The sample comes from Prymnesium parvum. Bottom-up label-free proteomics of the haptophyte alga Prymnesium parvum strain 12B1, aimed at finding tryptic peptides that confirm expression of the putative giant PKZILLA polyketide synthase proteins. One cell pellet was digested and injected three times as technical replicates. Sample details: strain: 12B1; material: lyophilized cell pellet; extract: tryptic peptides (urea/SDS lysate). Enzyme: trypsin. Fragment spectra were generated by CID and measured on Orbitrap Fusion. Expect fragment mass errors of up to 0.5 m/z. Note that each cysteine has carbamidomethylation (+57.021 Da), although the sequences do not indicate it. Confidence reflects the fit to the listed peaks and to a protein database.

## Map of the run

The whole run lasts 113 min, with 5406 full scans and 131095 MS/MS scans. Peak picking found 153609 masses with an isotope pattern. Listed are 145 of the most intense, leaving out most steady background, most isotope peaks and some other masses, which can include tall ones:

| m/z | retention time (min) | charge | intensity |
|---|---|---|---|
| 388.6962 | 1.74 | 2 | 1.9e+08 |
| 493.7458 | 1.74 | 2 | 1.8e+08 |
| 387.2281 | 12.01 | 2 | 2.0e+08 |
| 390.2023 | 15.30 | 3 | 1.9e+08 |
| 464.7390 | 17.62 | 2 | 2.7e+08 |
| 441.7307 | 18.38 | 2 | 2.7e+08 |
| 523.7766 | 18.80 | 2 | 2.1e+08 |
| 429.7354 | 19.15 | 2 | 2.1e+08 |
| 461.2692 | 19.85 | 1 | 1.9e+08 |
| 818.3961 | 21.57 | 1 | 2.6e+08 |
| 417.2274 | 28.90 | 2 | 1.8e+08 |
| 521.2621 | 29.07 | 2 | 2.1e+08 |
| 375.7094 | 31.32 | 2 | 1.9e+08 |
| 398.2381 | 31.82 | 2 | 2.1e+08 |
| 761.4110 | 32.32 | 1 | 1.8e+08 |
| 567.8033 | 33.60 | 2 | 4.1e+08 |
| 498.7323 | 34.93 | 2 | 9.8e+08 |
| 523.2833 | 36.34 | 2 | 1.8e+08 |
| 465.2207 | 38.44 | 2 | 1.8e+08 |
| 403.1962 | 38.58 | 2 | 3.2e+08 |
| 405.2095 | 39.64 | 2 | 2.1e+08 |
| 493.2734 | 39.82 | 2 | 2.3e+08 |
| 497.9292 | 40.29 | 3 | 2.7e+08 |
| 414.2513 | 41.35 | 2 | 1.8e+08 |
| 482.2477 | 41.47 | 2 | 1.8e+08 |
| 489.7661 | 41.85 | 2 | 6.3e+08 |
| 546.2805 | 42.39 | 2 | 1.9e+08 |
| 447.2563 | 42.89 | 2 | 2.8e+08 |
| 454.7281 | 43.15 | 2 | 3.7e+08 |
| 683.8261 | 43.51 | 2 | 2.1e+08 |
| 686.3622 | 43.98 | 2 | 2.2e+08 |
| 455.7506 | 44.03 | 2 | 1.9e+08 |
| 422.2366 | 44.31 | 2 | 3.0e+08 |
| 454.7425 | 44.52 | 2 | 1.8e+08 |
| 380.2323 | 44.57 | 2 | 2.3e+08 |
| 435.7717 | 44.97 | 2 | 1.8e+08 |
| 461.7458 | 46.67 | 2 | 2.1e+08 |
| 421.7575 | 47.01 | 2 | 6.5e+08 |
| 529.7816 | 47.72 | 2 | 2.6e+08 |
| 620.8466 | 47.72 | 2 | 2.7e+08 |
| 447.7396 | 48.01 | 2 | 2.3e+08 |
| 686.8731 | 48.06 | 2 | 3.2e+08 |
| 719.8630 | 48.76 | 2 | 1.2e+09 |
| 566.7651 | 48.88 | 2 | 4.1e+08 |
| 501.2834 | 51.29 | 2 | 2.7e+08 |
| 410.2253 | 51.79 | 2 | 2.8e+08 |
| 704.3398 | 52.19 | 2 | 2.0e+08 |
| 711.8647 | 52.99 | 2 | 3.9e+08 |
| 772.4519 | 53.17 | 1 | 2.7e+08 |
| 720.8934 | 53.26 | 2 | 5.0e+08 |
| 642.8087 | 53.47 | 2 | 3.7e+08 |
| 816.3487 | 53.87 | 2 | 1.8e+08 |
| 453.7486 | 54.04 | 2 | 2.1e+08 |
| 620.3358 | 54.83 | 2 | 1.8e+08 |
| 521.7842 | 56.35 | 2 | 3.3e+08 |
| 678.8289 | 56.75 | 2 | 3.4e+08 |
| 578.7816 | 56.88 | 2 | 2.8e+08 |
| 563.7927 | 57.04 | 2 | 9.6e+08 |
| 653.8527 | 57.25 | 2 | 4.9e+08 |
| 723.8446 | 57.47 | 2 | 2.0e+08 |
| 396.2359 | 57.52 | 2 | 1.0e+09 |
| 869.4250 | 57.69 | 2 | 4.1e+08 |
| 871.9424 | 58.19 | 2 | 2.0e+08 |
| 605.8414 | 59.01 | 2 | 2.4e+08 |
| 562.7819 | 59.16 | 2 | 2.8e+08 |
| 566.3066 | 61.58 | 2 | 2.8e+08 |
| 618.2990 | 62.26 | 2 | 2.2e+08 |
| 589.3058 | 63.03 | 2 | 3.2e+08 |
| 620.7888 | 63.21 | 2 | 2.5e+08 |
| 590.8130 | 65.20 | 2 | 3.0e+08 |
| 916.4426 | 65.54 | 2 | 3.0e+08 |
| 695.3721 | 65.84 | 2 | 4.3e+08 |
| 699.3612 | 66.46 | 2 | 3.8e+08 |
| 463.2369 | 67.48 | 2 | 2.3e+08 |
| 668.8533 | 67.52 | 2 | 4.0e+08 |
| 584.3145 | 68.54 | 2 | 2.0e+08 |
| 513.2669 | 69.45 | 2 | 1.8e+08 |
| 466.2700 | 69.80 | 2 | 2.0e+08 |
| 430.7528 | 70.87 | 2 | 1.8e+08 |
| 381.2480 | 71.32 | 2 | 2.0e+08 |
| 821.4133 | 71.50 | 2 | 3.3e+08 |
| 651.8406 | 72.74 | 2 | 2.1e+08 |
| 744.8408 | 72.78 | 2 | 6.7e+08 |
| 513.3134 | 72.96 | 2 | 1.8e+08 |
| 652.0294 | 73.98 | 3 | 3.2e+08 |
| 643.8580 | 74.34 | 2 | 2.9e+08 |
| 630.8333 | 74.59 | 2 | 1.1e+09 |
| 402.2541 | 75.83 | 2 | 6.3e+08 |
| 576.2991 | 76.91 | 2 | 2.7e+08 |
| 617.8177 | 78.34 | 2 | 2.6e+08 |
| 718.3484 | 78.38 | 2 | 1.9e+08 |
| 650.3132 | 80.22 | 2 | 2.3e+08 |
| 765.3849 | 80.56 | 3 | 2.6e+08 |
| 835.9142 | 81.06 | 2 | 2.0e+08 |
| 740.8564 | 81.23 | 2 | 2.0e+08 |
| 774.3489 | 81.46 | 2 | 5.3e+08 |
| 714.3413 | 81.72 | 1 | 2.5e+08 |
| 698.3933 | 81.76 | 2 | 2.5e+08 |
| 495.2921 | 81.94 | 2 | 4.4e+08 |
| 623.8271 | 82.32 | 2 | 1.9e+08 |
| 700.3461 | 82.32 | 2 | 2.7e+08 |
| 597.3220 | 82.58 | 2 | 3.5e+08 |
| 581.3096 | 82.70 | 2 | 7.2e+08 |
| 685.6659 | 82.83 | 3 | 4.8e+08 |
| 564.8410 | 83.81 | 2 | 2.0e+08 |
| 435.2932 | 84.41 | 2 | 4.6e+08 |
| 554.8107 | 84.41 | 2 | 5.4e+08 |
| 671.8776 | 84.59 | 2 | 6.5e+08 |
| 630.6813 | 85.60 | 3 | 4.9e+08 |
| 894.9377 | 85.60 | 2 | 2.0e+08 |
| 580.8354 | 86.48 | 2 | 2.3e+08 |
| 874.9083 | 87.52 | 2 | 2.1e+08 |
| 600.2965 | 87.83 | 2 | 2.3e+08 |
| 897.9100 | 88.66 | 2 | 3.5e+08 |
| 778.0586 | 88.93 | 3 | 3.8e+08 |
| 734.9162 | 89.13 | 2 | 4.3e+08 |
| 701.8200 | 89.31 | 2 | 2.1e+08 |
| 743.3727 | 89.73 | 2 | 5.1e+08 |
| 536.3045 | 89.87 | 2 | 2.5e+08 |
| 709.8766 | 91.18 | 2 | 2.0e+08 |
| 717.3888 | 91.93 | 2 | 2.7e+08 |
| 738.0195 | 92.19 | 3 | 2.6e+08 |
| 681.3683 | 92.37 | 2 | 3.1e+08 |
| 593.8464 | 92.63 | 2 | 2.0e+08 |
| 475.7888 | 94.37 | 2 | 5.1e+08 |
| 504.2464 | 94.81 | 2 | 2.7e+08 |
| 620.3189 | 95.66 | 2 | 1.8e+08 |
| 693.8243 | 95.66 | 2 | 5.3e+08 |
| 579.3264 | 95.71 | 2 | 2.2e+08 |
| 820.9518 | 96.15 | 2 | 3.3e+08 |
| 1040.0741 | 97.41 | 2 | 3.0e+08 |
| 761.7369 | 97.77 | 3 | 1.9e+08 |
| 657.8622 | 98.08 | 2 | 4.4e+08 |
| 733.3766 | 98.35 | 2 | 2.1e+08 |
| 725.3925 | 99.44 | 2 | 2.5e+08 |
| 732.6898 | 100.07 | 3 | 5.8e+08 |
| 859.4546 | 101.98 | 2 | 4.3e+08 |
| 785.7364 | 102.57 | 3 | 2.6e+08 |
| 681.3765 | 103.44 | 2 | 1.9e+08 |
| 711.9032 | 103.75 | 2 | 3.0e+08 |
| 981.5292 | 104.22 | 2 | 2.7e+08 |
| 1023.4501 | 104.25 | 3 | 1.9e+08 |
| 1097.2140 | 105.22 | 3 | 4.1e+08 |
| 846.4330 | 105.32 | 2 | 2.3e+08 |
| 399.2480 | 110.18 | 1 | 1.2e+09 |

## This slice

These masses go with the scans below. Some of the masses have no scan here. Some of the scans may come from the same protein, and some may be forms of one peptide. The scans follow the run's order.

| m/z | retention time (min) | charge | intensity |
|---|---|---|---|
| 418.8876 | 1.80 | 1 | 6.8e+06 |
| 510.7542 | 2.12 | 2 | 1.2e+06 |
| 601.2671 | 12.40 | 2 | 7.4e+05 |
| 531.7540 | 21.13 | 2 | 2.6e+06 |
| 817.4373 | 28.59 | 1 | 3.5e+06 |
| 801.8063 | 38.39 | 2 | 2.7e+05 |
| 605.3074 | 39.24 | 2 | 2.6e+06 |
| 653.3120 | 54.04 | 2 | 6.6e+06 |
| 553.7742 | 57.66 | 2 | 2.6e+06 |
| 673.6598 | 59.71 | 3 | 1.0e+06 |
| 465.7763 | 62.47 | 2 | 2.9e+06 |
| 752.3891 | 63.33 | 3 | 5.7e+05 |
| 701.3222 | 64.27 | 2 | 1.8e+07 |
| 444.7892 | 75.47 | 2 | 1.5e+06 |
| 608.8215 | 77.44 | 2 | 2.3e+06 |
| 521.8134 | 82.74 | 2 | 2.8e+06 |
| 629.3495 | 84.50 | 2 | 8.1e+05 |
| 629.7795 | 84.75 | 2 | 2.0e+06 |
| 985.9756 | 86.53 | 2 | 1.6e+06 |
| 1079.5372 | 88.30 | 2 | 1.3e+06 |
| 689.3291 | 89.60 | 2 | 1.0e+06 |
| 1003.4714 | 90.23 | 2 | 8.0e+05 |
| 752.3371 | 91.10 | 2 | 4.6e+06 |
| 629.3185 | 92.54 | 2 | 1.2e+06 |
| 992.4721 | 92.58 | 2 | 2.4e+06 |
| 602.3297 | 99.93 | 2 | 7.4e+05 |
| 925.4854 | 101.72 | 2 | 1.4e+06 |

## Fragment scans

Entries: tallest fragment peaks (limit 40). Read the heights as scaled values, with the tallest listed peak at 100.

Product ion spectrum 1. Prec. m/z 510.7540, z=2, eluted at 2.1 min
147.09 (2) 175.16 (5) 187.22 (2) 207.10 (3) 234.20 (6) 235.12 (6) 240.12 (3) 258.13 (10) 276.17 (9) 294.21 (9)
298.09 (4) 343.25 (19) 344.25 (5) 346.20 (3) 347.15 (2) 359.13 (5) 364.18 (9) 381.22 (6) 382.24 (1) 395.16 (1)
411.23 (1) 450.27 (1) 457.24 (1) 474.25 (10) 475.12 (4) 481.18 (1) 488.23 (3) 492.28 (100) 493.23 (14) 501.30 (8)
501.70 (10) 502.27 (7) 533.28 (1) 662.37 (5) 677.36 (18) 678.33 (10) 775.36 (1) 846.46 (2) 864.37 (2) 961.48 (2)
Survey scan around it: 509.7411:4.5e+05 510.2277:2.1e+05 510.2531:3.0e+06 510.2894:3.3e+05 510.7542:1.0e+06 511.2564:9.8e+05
Fragment matches: 175.16 [y1], 662.37 [y6], 359.13 [b3], 488.23 [b4], 775.36 [b7], 258.13 [y5-H2O++], 501.70 [precursor-H2O++]
Best match: RSDETVSAR
Est. probability: 90%

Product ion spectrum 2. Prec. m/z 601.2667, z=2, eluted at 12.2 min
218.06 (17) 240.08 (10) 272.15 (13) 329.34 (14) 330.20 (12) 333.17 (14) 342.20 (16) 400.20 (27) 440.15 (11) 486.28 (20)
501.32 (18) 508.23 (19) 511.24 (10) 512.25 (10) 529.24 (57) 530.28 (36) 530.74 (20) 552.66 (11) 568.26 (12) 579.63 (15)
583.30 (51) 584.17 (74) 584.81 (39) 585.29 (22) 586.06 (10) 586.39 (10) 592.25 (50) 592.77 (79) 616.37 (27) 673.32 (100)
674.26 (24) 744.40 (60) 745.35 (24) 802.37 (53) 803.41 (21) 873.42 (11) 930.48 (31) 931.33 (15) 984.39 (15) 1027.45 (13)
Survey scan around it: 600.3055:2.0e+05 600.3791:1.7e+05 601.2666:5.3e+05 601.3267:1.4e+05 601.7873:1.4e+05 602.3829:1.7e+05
Fragment matches: 218.06 [y2], 333.17 [y3], 616.37 [y6], 673.32 [y7], 802.37 [y8], 873.42 [y9], 930.48 [y10], 272.15 [b3], 400.20 [b5], 529.24 [b6], 984.39 [b11], 511.24 [b6-H2O], 568.26 [b7-H2O], 1027.45 [a12], 501.32 [y5-H2O or a6], 592.25 [precursor-H2O++], 674.26 [y7 isotope], 803.41 [y8 isotope], 931.33 [y10 isotope]
Best match: AAEGAEGPGEDAK
Est. probability: 99%

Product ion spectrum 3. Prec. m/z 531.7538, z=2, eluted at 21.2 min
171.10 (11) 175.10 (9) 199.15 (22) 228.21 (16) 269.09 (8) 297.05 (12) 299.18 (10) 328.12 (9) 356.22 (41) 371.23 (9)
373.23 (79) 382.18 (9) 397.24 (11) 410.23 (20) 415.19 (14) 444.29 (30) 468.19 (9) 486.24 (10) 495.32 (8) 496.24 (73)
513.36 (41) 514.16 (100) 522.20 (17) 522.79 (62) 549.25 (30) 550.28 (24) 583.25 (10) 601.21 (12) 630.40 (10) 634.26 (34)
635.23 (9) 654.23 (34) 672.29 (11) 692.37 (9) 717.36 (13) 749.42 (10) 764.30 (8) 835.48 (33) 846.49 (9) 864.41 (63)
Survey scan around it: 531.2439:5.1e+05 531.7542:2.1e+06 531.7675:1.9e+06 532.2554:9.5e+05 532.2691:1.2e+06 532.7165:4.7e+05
Fragment matches: 175.10 [y1], 373.23 [y3], 444.29 [y4], 630.40 [y6], 717.36 [y7], 846.49 [y8], 199.15 [b2-H2O], 328.12 [b3-H2O], 415.19 [b4-H2O], 601.21 [b6-H2O], 672.29 [b7-H2O], 522.79 [precursor-H2O++]
Best match: ESESVSAPTR
Est. probability: 99%

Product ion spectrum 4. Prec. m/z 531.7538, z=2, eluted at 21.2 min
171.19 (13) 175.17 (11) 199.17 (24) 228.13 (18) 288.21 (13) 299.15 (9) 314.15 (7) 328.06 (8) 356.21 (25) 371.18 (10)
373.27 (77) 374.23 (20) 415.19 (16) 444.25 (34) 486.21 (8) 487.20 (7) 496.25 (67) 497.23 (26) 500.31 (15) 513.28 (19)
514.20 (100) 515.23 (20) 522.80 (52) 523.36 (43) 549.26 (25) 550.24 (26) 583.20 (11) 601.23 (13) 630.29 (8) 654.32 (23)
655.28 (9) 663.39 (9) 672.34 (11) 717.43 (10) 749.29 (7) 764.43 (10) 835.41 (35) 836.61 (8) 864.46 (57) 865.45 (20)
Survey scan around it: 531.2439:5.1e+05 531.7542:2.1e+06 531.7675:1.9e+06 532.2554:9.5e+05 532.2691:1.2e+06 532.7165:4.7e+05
Same precursor as scan 3 and at about the same time. Shared peaks include scan 3's y1, y3, y4, y6 and y7.
Fragment matches: 175.17 [y1], 373.27 [y3], 444.25 [y4], 630.29 [y6], 717.43 [y7], 356.21 [y3-NH3], 513.28 [y5-H2O], 199.17 [b2-H2O], 328.06 [b3-H2O], 415.19 [b4-H2O], 601.23 [b6-H2O], 672.34 [b7-H2O], 514.20 [b5-H2O or y5-NH3], 522.80 [precursor-H2O++], 374.23 [y3 isotope]
Best match: ESESVSAPTR
Est. probability: 99%

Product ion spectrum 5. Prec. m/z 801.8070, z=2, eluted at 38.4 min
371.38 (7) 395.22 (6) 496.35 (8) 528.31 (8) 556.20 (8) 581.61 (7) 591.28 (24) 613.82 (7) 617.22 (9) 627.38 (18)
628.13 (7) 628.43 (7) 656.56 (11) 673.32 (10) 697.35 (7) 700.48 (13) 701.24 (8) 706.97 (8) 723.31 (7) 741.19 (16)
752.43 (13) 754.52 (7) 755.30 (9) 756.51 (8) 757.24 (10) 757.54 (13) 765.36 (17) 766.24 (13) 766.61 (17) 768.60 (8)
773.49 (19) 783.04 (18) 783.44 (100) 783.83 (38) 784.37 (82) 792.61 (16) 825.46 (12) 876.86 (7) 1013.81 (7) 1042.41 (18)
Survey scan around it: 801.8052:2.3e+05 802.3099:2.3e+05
Fragment matches: 754.52 [y6], 825.46 [y7], 1042.41 [y9], 773.49 [y14++], 792.61 [precursor-H2O++]
Best match: GDSATEGCASWCSSK
Est. probability: 90%

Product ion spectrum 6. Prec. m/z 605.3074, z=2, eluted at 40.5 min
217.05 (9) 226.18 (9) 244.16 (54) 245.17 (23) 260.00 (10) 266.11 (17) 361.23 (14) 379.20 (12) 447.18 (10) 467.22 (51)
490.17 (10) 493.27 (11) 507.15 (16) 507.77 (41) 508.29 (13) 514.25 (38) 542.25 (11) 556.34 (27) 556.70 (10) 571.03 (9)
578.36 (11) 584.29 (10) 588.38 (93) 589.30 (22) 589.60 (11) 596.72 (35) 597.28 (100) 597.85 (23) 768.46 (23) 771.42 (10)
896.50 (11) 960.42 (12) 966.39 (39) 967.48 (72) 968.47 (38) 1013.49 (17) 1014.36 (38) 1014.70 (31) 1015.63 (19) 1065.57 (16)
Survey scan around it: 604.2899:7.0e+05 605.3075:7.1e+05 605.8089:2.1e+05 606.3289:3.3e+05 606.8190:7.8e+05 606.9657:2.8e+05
Fragment matches: no ion series assigned
Best match: not identified

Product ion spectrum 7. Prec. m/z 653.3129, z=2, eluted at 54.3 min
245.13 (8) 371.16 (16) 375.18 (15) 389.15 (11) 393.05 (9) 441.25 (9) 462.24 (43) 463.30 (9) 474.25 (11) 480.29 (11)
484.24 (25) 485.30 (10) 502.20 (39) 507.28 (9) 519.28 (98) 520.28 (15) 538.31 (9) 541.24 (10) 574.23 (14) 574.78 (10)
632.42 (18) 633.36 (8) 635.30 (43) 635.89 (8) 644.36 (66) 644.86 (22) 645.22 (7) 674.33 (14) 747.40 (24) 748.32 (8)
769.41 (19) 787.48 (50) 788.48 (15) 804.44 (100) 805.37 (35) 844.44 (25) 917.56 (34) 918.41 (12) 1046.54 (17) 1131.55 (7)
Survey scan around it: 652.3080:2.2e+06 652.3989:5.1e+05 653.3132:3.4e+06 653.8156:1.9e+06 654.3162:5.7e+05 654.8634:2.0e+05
Fragment matches: 375.18 [y3], 462.24 [y4], 519.28 [y5], 632.42 [y6], 747.40 [y7], 804.44 [y8], 917.56 [y9], 1046.54 [y10], 574.23 [y11++], 389.15 [b4], 502.20 [b5], 674.33 [b7], 787.48 [b8], 844.44 [b9], 1131.55 [b12], 371.16 [b4-H2O], 484.24 [b5-H2O], 541.24 [b6-H2O], 769.41 [b8-H2O], 474.25 [a5], 644.36 [precursor-H2O++], 463.30 [y4 isotope], 485.30 [b5-H2O isotope], 520.28 [y5 isotope], 633.36 [y6 isotope], 748.32 [y7 isotope], 788.48 [b8 isotope], 805.37 [y8 isotope], 918.41 [y9 isotope]
Best match: SATELGDIGSAER
Est. probability: 99%

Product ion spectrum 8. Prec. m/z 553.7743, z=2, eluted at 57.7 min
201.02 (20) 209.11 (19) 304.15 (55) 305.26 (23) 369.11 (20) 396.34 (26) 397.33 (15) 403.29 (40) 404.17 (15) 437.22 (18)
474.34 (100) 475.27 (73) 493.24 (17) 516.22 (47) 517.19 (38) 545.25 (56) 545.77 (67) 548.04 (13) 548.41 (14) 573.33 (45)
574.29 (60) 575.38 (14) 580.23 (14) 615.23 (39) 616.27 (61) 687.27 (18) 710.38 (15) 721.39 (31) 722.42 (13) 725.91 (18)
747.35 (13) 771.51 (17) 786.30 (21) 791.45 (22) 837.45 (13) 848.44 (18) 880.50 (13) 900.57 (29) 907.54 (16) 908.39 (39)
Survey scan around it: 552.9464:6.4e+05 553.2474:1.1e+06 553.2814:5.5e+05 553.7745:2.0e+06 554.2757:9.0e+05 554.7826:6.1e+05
Fragment matches: no ion series assigned
Best match: none found

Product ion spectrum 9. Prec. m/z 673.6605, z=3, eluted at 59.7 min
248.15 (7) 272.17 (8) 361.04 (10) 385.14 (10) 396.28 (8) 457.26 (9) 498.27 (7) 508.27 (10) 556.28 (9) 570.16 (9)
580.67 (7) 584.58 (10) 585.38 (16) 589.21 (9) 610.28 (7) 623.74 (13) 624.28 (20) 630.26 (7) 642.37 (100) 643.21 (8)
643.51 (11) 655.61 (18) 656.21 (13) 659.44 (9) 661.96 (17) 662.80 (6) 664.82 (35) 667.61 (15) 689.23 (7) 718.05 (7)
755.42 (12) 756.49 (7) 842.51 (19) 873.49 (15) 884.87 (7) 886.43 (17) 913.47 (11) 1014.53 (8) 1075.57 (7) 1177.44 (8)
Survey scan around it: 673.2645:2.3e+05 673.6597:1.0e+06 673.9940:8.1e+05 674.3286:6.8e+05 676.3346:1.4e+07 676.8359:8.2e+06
Fragment matches: 248.15 [y2], 385.14 [y3], 498.27 [y4], 585.38 [y5], 642.37 [y6], 755.42 [y7], 842.51 [y8], 913.47 [y9], 457.26 [y9++], 884.87 [y18++], 1177.44 [b12], 589.21 [b12++], 689.23 [b14++], 718.05 [b15++], 886.43 [b18++], 623.74 [b13-H2O++], 756.49 [y7 isotope]
Best match: YSDASHASSSLASLGSLHTK
Est. probability: 90%

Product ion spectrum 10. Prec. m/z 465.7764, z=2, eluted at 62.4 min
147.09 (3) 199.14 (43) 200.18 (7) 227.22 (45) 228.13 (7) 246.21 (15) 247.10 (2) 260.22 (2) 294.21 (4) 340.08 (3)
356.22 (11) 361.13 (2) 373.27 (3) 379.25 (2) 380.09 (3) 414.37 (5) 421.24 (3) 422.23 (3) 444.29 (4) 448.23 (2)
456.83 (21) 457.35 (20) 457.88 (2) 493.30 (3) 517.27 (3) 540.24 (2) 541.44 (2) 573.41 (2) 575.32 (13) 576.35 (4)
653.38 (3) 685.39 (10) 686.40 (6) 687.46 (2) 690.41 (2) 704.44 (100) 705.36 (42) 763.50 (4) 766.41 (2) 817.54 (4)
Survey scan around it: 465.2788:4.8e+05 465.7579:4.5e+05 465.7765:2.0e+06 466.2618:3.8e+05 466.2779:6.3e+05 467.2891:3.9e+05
Fragment matches: 147.09 [y1], 246.21 [y2], 361.13 [y3], 575.32 [y5], 704.44 [y6], 817.54 [y7], 227.22 [b2], 356.22 [b3], 685.39 [b6], 444.29 [y4-H2O], 766.41 [b7-H2O], 199.14 [a2], 456.83 [precursor-H2O++], 576.35 [y5 isotope], 705.36 [y6 isotope]
Best match: IIELTDVK
Est. probability: 99%

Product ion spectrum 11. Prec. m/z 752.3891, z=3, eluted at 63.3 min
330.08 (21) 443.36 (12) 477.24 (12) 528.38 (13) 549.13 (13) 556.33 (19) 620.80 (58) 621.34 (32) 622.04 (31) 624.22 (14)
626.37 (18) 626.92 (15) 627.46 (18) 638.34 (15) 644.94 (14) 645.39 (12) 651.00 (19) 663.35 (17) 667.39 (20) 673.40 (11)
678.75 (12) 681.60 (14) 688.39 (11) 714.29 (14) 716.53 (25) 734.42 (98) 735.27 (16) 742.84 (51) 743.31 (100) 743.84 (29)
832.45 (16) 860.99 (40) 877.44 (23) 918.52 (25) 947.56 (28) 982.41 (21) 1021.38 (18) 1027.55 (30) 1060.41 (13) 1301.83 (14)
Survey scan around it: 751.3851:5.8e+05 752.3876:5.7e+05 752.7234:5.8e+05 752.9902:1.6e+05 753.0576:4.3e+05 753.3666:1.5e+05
Fragment matches: 1027.55 [y10], 626.92 [y12++], 832.45 [y17++], 860.99 [y18++], 918.52 [y19++], 982.41 [y20++], 743.31 [y7-NH3], 734.42 [a8], 645.39 [y6-H2O or b7-H2O], 663.35 [y6 or b7]
Best match: YGAQDGAVGALPKPVAPSAEQTK
Est. probability: 90%

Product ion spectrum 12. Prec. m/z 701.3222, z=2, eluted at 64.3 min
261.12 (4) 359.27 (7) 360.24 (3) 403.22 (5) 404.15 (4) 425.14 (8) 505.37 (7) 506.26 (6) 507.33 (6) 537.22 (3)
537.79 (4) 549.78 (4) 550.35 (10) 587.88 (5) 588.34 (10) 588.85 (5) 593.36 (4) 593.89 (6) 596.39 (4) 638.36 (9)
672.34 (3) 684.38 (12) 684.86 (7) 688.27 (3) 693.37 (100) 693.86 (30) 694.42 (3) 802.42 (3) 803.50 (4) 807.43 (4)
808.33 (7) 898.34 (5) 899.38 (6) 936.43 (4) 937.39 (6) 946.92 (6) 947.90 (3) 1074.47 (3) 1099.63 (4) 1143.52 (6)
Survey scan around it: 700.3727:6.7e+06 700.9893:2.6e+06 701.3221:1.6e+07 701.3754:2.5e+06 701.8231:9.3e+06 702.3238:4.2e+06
Fragment matches: no ion series assigned
Best match: no peptide assigned

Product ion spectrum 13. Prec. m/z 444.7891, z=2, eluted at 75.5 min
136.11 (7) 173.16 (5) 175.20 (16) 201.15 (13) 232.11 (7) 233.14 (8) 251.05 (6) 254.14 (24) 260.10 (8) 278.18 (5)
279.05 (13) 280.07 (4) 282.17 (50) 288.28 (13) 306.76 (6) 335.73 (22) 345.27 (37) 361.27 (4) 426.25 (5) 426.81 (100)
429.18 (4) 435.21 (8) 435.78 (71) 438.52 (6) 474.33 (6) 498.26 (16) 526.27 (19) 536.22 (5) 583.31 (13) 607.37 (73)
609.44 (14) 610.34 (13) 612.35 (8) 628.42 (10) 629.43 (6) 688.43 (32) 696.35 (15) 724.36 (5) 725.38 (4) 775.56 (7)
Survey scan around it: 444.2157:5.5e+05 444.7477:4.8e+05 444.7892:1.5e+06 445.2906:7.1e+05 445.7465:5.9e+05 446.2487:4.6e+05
Fragment matches: 260.10 [y2], 361.27 [y3], 474.33 [y4], 688.43 [y6], 775.56 [y7], 201.15 [b2], 335.73 [y6-H2O++], 724.36 [b7-H2O], 173.16 [a2], 435.78 [precursor-H2O++]
Best match: LSTLLTLK
Est. probability: 99%

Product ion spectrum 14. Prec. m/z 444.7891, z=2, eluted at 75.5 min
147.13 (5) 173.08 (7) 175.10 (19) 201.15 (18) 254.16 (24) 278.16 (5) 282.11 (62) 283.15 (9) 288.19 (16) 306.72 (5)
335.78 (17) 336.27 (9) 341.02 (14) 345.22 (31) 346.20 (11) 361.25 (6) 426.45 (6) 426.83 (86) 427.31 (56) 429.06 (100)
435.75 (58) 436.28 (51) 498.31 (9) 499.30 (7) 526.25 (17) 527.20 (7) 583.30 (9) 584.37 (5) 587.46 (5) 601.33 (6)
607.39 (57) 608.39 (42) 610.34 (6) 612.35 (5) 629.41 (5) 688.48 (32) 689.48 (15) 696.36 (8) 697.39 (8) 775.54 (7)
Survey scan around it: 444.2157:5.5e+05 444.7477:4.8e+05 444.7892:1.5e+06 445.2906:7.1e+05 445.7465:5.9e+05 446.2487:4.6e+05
Same precursor as scan 13 and at about the same time. Recurring here: that scan's b2, y3, y6 and y7.
Fragment matches: 147.13 [y1], 361.25 [y3], 587.46 [y5], 688.48 [y6], 345.22 [y6++], 775.54 [y7], 201.15 [b2], 629.41 [b6], 335.78 [y6-H2O++], 173.08 [a2], 601.33 [a6], 435.75 [precursor-H2O++], 689.48 [y6 isotope]
Best match: LSTLLTLK
Est. probability: 99%

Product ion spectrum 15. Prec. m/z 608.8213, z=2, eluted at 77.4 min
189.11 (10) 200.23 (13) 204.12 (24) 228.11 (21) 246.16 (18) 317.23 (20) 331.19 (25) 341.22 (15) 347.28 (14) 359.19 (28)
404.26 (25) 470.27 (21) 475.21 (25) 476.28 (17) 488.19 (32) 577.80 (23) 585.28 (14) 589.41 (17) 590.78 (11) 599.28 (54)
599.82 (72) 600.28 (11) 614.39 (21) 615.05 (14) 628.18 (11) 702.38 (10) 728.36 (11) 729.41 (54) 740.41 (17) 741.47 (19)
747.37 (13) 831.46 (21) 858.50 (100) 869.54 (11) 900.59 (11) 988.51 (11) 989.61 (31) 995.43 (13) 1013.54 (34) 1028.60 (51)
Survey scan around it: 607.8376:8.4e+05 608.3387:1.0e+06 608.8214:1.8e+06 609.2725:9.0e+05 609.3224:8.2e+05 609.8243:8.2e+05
Fragment matches: 204.12 [y2], 317.23 [y3], 404.26 [y4], 614.39 [y6], 729.41 [y7], 858.50 [y8], 1028.60 [y10], 189.11 [b2], 246.16 [b3], 359.19 [b4], 488.19 [b5], 1013.54 [b10], 228.11 [b3-H2O], 341.22 [b4-H2O], 470.27 [b5-H2O], 585.28 [b6-H2O], 995.43 [b10-H2O], 331.19 [a4], 599.82 [precursor-H2O++]
Best match: TSGLEDPLSIGK
Est. probability: 99%

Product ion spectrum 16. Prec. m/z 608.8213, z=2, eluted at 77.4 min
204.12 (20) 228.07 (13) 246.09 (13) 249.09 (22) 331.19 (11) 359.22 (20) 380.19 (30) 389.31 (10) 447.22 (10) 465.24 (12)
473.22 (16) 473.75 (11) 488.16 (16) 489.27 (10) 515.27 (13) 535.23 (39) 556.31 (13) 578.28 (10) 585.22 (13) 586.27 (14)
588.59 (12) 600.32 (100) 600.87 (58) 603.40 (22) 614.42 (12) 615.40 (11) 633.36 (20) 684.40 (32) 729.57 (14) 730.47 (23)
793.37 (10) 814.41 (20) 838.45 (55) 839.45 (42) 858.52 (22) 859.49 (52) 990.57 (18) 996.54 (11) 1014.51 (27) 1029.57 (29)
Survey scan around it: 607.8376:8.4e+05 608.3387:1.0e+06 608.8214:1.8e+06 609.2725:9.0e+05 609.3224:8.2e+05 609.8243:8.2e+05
Same precursor as scan 15 and at about the same time. Recurring here: that scan's b3, b4, b5, y2, y6, y7 and y8.
Fragment matches: 204.12 [y2], 614.42 [y6], 729.57 [y7], 858.52 [y8], 246.09 [b3], 359.22 [b4], 488.16 [b5], 603.40 [b6], 228.07 [b3-H2O], 585.22 [b6-H2O], 331.19 [a4], 600.32 [precursor-H2O++]
Best match: TSGLEDPLSIGK
Est. probability: 99%

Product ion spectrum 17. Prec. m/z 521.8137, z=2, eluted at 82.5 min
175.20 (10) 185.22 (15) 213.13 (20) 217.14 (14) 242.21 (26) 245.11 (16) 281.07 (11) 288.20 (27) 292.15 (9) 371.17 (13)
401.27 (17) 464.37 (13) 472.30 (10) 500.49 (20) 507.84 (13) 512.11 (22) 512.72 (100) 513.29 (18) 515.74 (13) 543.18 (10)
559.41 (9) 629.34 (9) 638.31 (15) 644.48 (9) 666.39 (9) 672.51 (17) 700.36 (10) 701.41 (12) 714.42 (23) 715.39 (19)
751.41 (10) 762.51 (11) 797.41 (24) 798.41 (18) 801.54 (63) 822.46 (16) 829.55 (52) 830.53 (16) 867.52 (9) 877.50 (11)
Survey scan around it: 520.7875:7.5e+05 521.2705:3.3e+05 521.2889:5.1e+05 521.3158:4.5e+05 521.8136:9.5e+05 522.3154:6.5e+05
Fragment matches: 175.20 [y1], 288.20 [y2], 401.27 [y3], 472.30 [y4], 559.41 [y5], 672.51 [y6], 801.54 [y7], 242.21 [b2], 371.17 [b3], 512.72 [precursor-H2O++]
Best match: LQELSAILR
Est. probability: 98%

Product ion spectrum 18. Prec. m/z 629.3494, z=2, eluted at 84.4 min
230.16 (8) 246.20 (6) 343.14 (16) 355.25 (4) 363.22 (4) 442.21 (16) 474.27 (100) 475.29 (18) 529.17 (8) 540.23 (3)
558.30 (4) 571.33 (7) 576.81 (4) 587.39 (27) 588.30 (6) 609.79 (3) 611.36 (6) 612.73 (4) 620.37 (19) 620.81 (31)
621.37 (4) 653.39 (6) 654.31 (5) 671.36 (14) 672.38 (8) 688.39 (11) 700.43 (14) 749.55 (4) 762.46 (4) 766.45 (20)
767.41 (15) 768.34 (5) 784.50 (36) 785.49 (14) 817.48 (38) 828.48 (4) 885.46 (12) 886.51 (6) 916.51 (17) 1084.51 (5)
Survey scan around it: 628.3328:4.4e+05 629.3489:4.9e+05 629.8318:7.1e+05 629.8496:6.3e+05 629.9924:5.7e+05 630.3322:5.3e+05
Fragment matches: 246.20 [y2], 474.27 [y4], 587.39 [y5], 700.43 [y6], 828.48 [y7], 885.46 [y8], 558.30 [b6], 671.36 [b7], 784.50 [b8], 576.81 [y11-H2O++], 355.25 [b4-H2O], 540.23 [b6-H2O], 653.39 [b7-H2O], 766.45 [b8-H2O], 620.37 [precursor-H2O++], 475.29 [y4 isotope], 588.30 [y5 isotope], 672.38 [b7 isotope], 785.49 [b8 isotope], 886.51 [y8 isotope]
Best match: SLTAGQLLPMAR
Est. probability: 99%

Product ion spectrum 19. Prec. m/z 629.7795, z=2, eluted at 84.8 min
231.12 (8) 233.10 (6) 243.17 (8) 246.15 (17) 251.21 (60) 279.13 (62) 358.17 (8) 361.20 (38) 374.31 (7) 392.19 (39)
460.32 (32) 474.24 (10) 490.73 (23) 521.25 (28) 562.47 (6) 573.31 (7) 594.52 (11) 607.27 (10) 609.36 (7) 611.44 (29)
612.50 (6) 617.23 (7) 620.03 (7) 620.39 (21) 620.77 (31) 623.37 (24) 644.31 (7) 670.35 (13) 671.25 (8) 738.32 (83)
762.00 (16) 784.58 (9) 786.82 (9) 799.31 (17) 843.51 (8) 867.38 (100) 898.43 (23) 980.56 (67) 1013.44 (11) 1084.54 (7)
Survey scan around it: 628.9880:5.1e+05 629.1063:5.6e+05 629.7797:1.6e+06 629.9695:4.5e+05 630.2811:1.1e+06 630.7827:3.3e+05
Fragment matches: 246.15 [y2], 361.20 [y3], 460.32 [y4], 623.37 [y5], 738.32 [y6], 867.38 [y7], 980.56 [y8], 490.73 [y8++], 279.13 [b2], 392.19 [b3], 521.25 [b4], 799.31 [b6], 898.43 [b7], 1013.44 [b8], 1084.54 [b9], 374.31 [b3-H2O], 251.21 [a2], 620.77 [precursor-H2O++]
Best match: DYLEDYVDAR
Est. probability: 99%

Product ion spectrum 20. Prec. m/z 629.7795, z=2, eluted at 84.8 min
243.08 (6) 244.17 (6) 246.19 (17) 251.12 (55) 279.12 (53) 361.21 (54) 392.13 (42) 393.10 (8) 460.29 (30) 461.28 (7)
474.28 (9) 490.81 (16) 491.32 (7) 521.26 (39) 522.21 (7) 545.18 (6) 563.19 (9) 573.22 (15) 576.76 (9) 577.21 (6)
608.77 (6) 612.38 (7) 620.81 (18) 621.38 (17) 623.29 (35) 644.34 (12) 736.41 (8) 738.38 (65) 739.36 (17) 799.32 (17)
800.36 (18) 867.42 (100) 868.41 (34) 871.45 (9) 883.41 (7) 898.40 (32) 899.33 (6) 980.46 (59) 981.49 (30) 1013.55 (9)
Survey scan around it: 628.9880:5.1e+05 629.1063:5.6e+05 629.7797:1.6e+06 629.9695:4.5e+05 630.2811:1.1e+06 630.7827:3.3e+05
Same precursor as scan 19 and at about the same time. The peaks in common include that scan's y2, y3, y4, y5, y6, y7, y8 and y8++.
Fragment matches: 246.19 [y2], 361.21 [y3], 460.29 [y4], 623.29 [y5], 738.38 [y6], 867.42 [y7], 980.46 [y8], 490.81 [y8++], 279.12 [b2], 392.13 [b3], 521.26 [b4], 799.32 [b6], 898.40 [b7], 1013.55 [b8], 251.12 [a2], 620.81 [precursor-H2O++], 393.10 [b3 isotope], 461.28 [y4 isotope], 522.21 [b4 isotope], 739.36 [y6 isotope], 868.41 [y7 isotope], 899.33 [b7 isotope], 981.49 [y8 isotope]
Best match: DYLEDYVDAR
Est. probability: 99%

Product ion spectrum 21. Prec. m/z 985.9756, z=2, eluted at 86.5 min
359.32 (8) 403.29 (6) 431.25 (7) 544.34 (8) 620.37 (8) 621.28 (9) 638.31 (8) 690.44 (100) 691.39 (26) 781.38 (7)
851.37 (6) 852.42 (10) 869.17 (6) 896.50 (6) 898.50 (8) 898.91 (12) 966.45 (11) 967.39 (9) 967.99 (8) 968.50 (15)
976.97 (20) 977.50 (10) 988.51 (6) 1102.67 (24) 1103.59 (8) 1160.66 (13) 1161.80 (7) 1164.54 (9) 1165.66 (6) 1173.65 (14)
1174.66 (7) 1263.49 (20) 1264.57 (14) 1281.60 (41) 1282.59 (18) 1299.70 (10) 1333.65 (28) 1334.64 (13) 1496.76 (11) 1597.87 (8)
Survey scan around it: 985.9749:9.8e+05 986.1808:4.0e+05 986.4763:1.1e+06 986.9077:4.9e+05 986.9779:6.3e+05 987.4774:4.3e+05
Fragment matches: 359.32 [y3], 690.44 [y6], 1102.67 [y10], 1173.65 [y11], 1333.65 [y12], 1496.76 [y13], 1597.87 [y14], 638.31 [b6], 1281.60 [b12], 620.37 [b6-H2O], 621.28 [b6-NH3], 781.38 [b7-NH3], 851.37 [b8-H2O], 852.42 [b8-NH3], 966.45 [b9-H2O], 1263.49 [b12-H2O], 976.97 [precursor-H2O++], 691.39 [y6 isotope], 1103.59 [y10 isotope], 1174.66 [y11 isotope], 1282.59 [b12 isotope], 1334.64 [y12 isotope]
Best match: NTGTTYCADPSIPAYVLK
Est. probability: 90%

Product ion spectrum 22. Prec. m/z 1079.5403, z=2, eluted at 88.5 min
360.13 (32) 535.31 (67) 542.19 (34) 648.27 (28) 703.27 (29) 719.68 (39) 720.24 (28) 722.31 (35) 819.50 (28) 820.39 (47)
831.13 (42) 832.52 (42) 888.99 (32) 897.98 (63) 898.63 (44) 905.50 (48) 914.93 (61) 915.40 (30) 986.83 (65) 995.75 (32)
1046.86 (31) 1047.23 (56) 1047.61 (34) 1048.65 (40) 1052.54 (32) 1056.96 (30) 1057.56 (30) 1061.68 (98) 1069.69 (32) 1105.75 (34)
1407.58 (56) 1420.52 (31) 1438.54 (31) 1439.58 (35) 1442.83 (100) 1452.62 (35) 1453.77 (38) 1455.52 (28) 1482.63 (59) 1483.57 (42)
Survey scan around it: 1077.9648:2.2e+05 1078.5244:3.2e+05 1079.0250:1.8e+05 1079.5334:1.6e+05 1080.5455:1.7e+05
Fragment matches: no ion series assigned
Best match: unknown

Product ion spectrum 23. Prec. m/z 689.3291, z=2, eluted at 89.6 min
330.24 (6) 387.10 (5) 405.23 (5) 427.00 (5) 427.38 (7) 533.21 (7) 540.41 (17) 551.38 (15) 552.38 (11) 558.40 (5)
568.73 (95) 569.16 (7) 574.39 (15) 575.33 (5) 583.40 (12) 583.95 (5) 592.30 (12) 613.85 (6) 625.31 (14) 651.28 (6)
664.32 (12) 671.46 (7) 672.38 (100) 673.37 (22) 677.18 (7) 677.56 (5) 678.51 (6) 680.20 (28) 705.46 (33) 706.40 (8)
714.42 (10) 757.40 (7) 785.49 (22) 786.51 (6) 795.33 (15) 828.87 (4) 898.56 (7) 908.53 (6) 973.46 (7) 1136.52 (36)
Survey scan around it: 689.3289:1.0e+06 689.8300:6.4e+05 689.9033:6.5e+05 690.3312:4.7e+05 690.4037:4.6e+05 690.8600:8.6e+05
Fragment matches: 405.23 [y3], 533.21 [y4], 664.32 [y5], 795.33 [y6], 908.53 [y7], 1136.52 [y9], 568.73 [y9++], 625.31 [y10++], 583.40 [b6], 714.42 [b7], 973.46 [b9], 680.20 [precursor-H2O++]
Best match: GALPMLMMQEEK
Est. probability: 99%

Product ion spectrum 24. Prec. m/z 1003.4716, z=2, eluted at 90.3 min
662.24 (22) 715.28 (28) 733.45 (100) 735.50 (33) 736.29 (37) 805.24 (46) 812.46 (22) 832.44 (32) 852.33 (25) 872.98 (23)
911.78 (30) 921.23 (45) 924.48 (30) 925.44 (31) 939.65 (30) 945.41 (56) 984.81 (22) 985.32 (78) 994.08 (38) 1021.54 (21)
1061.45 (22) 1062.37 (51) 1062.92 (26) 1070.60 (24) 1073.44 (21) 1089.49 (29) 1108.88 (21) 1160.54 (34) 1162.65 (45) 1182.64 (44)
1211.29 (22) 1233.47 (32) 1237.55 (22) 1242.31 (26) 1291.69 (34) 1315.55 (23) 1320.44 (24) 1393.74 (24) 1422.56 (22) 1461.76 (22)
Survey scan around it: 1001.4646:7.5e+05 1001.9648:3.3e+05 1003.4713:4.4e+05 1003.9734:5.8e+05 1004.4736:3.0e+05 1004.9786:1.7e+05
Fragment matches: 662.24 [y5], 733.45 [y6], 832.44 [y7], 1061.45 [y10], 1162.65 [y11], 1291.69 [y12], 1461.76 [y14], 715.28 [b8], 945.41 [b10], 1073.44 [b12]
Best match: AAETGDGLETGATVASDVWR
Est. probability: 90%

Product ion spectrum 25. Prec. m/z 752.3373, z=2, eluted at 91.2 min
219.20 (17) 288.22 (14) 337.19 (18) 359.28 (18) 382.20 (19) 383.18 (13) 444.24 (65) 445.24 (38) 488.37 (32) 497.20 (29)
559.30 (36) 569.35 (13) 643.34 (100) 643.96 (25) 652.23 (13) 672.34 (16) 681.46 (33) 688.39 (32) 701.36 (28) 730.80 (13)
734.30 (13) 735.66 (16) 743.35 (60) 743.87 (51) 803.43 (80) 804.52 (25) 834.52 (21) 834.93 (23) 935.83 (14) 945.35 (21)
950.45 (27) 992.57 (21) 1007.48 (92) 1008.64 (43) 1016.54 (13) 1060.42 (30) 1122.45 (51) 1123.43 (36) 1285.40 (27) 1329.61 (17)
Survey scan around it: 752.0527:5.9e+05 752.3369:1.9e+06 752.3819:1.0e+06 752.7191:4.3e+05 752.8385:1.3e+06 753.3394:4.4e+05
Fragment matches: 288.22 [y2], 359.28 [y3], 488.37 [y4], 559.30 [y5], 688.39 [y6], 803.43 [y7], 950.45 [y8], 1007.48 [y9], 1122.45 [y10], 643.34 [y11++], 219.20 [b2], 382.20 [b3], 497.20 [b4], 701.36 [b6], 945.35 [b8], 1016.54 [b9], 1329.61 [b12], 743.35 [precursor-H2O++], 804.52 [y7 isotope], 1008.64 [y9 isotope], 1123.43 [y10 isotope]
Best match: FAYDGFDEAEALR
Est. probability: 99%

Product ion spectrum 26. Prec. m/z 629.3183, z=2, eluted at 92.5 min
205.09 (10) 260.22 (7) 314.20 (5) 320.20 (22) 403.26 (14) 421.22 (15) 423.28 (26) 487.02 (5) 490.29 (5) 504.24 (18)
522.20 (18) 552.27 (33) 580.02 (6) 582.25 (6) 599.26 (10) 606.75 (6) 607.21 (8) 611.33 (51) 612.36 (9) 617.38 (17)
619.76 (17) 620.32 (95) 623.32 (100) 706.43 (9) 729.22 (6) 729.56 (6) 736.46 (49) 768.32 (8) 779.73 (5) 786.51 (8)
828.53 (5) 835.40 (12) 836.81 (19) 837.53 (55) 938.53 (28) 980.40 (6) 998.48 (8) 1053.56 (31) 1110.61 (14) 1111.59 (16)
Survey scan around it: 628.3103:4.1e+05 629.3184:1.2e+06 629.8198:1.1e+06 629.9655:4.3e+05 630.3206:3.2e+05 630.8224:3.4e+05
Fragment matches: 260.22 [y2], 423.28 [y3], 552.27 [y4], 623.32 [y5], 736.46 [y6], 837.53 [y7], 938.53 [y8], 1053.56 [y9], 1110.61 [y10], 205.09 [b2], 320.20 [b3], 421.22 [b4], 522.20 [b5], 706.43 [b7], 835.40 [b8], 998.48 [b9], 1111.59 [b10], 403.26 [b4-H2O], 504.24 [b5-H2O], 617.38 [b6-H2O], 980.40 [b9-H2O], 620.32 [precursor-H2O++]
Best match: FGDTTLAEYLK
Est. probability: 99%

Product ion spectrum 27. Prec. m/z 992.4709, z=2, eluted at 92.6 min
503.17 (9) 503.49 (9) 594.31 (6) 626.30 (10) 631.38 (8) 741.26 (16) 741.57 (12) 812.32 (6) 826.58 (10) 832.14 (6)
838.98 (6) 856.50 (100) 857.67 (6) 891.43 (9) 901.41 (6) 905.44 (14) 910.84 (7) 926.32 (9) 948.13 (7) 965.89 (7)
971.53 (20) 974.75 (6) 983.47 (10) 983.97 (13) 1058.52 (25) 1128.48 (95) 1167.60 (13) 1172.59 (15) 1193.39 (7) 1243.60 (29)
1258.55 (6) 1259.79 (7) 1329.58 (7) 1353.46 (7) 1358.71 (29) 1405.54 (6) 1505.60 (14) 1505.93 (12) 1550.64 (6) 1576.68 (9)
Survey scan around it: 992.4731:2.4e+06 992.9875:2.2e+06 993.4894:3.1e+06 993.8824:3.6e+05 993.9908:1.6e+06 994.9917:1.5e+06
Fragment matches: 503.49 [y5], 631.38 [y7], 856.50 [y9], 971.53 [y10], 1058.52 [y11], 1172.59 [y12], 1243.60 [y13], 1358.71 [y14], 1505.60 [y15], 1576.68 [y16], 910.84 [y18++], 626.30 [b5], 741.26 [b6], 812.32 [b7], 926.32 [b8], 1128.48 [b10], 1353.46 [b12], 1550.64 [b15-H2O], 983.47 [precursor-H2O++], 857.67 [y9 isotope]
Best match: YPFAFDANSDPQGASIVGK
Est. probability: 99%

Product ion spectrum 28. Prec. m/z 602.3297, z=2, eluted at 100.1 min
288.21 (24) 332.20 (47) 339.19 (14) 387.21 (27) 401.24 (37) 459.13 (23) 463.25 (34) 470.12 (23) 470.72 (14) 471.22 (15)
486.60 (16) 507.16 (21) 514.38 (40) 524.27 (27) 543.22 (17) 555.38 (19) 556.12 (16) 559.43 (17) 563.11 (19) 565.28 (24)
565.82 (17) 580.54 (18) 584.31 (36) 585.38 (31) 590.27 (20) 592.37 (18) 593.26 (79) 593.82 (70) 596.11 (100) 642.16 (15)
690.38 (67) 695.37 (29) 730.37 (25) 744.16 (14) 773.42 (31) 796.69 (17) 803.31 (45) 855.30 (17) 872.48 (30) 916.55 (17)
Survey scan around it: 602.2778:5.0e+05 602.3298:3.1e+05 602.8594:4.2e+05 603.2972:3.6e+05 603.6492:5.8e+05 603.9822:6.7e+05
Fragment matches: 332.20 [y3], 463.25 [y4], 690.38 [y6], 803.31 [y7], 916.55 [y8], 524.27 [y9++], 288.21 [b3], 401.24 [b4], 514.38 [b5], 872.48 [b8], 593.26 [precursor-H2O++]
Best match: GVMLLNLMGQK
Est. probability: 99%

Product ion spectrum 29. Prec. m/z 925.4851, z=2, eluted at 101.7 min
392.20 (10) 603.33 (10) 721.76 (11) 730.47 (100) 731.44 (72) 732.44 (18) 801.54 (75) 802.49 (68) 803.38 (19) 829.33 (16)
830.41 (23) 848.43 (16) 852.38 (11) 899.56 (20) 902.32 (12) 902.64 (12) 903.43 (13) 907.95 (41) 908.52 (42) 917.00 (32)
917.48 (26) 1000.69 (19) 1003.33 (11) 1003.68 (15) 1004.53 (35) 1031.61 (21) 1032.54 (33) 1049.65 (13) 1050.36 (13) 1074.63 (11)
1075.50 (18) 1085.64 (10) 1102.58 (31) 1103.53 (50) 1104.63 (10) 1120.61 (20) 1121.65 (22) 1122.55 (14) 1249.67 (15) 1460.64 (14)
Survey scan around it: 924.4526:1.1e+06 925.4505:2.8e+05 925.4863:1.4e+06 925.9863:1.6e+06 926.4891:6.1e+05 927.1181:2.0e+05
Fragment matches: 730.47 [y6], 801.54 [y7], 902.64 [y8], 1003.68 [y9], 1074.63 [y10], 1049.65 [b12], 1120.61 [b13], 829.33 [b10-H2O], 1031.61 [b12-H2O], 1102.58 [b13-H2O]
Best match: AAAVFAASSATTAPLEMLK
Est. probability: 90%

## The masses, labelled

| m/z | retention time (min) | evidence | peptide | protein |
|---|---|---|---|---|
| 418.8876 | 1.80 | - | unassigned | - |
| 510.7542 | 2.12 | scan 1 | RSDETVSAR | Uncharacterized protein (A0AB34K7C2) |
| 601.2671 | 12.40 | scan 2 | AAEGAEGPGEDAK | ferredoxin:thioredoxin reductase (A0AB34K5D8) |
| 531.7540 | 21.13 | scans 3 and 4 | ESESVSAPTR | Uncharacterized protein (A0AB34K8E6) |
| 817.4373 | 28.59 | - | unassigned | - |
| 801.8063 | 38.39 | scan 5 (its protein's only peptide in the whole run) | GDSATEGCASWCSSK | Uncharacterized protein (A0AB34JG11) (rests on one peptide) |
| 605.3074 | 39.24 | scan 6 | unassigned | - |
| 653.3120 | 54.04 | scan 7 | SATELGDIGSAER | isopentenyl-diphosphate Delta-isomerase (A0AB34K4N7) |
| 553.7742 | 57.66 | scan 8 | unassigned | - |
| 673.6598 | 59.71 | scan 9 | YSDASHASSSLASLGSLHTK | Uncharacterized protein (A0AB34K8E6) |
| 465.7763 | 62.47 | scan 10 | IIELTDVK | isopentenyl-diphosphate Delta-isomerase (A0AB34K4N7) |
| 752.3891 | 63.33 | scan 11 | YGAQDGAVGALPKPVAPSAEQTK | Uncharacterized protein (A0AB34JT36) |
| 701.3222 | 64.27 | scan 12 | unassigned | - |
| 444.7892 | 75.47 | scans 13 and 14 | LSTLLTLK | Uncharacterized protein (A0AB34JT36) |
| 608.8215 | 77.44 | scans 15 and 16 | TSGLEDPLSIGK | Uncharacterized protein (A0AB34K8E6) |
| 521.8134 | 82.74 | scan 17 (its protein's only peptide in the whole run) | LQELSAILR | Formin-like protein (A0AB34IK45) (rests on one peptide) |
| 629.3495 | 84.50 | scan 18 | SLTAGQLLPMAR | Uncharacterized protein (A0AB34JT36) |
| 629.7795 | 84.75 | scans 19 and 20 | DYLEDYVDAR | isopentenyl-diphosphate Delta-isomerase (A0AB34K4N7) |
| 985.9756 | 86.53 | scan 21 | NTGTTYCADPSIPAYVLK | ferredoxin:thioredoxin reductase (A0AB34K5D8) |
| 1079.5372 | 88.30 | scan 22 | unassigned | - |
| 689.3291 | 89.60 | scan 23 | GALPMLMMQEEK | Uncharacterized protein (A0AB34K8E6) |
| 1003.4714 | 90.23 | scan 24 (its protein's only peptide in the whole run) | AAETGDGLETGATVASDVWR | Cytochrome b5 heme-binding domain-containing protein (A0AB34K5I7) (rests on one peptide) |
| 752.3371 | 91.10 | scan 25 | FAYDGFDEAEALR | Uncharacterized protein (A0AB34K8E6) |
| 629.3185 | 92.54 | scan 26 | FGDTTLAEYLK | Uncharacterized protein (A0AB34K7C2) |
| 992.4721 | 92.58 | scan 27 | YPFAFDANSDPQGASIVGK | isopentenyl-diphosphate Delta-isomerase (A0AB34K4N7) |
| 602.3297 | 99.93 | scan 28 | GVMLLNLMGQK | Uncharacterized protein (A0AB34K7C2) |
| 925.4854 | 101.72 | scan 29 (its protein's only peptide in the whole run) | AAAVFAASSATTAPLEMLK | Sugar phosphate transporter domain-containing protein (A0AB34IBM8) (rests on one peptide) |

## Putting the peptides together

- Scans 1, 26 and 28: 3 peptides of Uncharacterized protein (AB1Y20_001281, A0AB34K7C2). These scans cover residues 112-122, 126-136 and 231-239 of its 326 residues.
- Scans 2 and 21: 2 peptides of ferredoxin:thioredoxin reductase (AB1Y20_000264, A0AB34K5D8). These scans cover residues 42-54 and 72-89 of its 168 residues.
- Scans 3, 4, 9, 15, 16, 23 and 25: 5 peptides of Uncharacterized protein (AB1Y20_001442, A0AB34K8E6). These scans cover residues 53-74, 95-107, 442-453 and 738-757 of its 971 residues.
- Scans 7, 10, 19, 20 and 27: 4 peptides of isopentenyl-diphosphate Delta-isomerase (AB1Y20_009410, A0AB34K4N7). These scans cover residues 284-296, 585-594, 627-645 and 762-769 of its 801 residues.
- Scans 11, 13, 14 and 18: 3 peptides of Uncharacterized protein (AB1Y20_019061, A0AB34JT36). These scans cover residues 4-11, 149-171 and 599-610 of its 649 residues.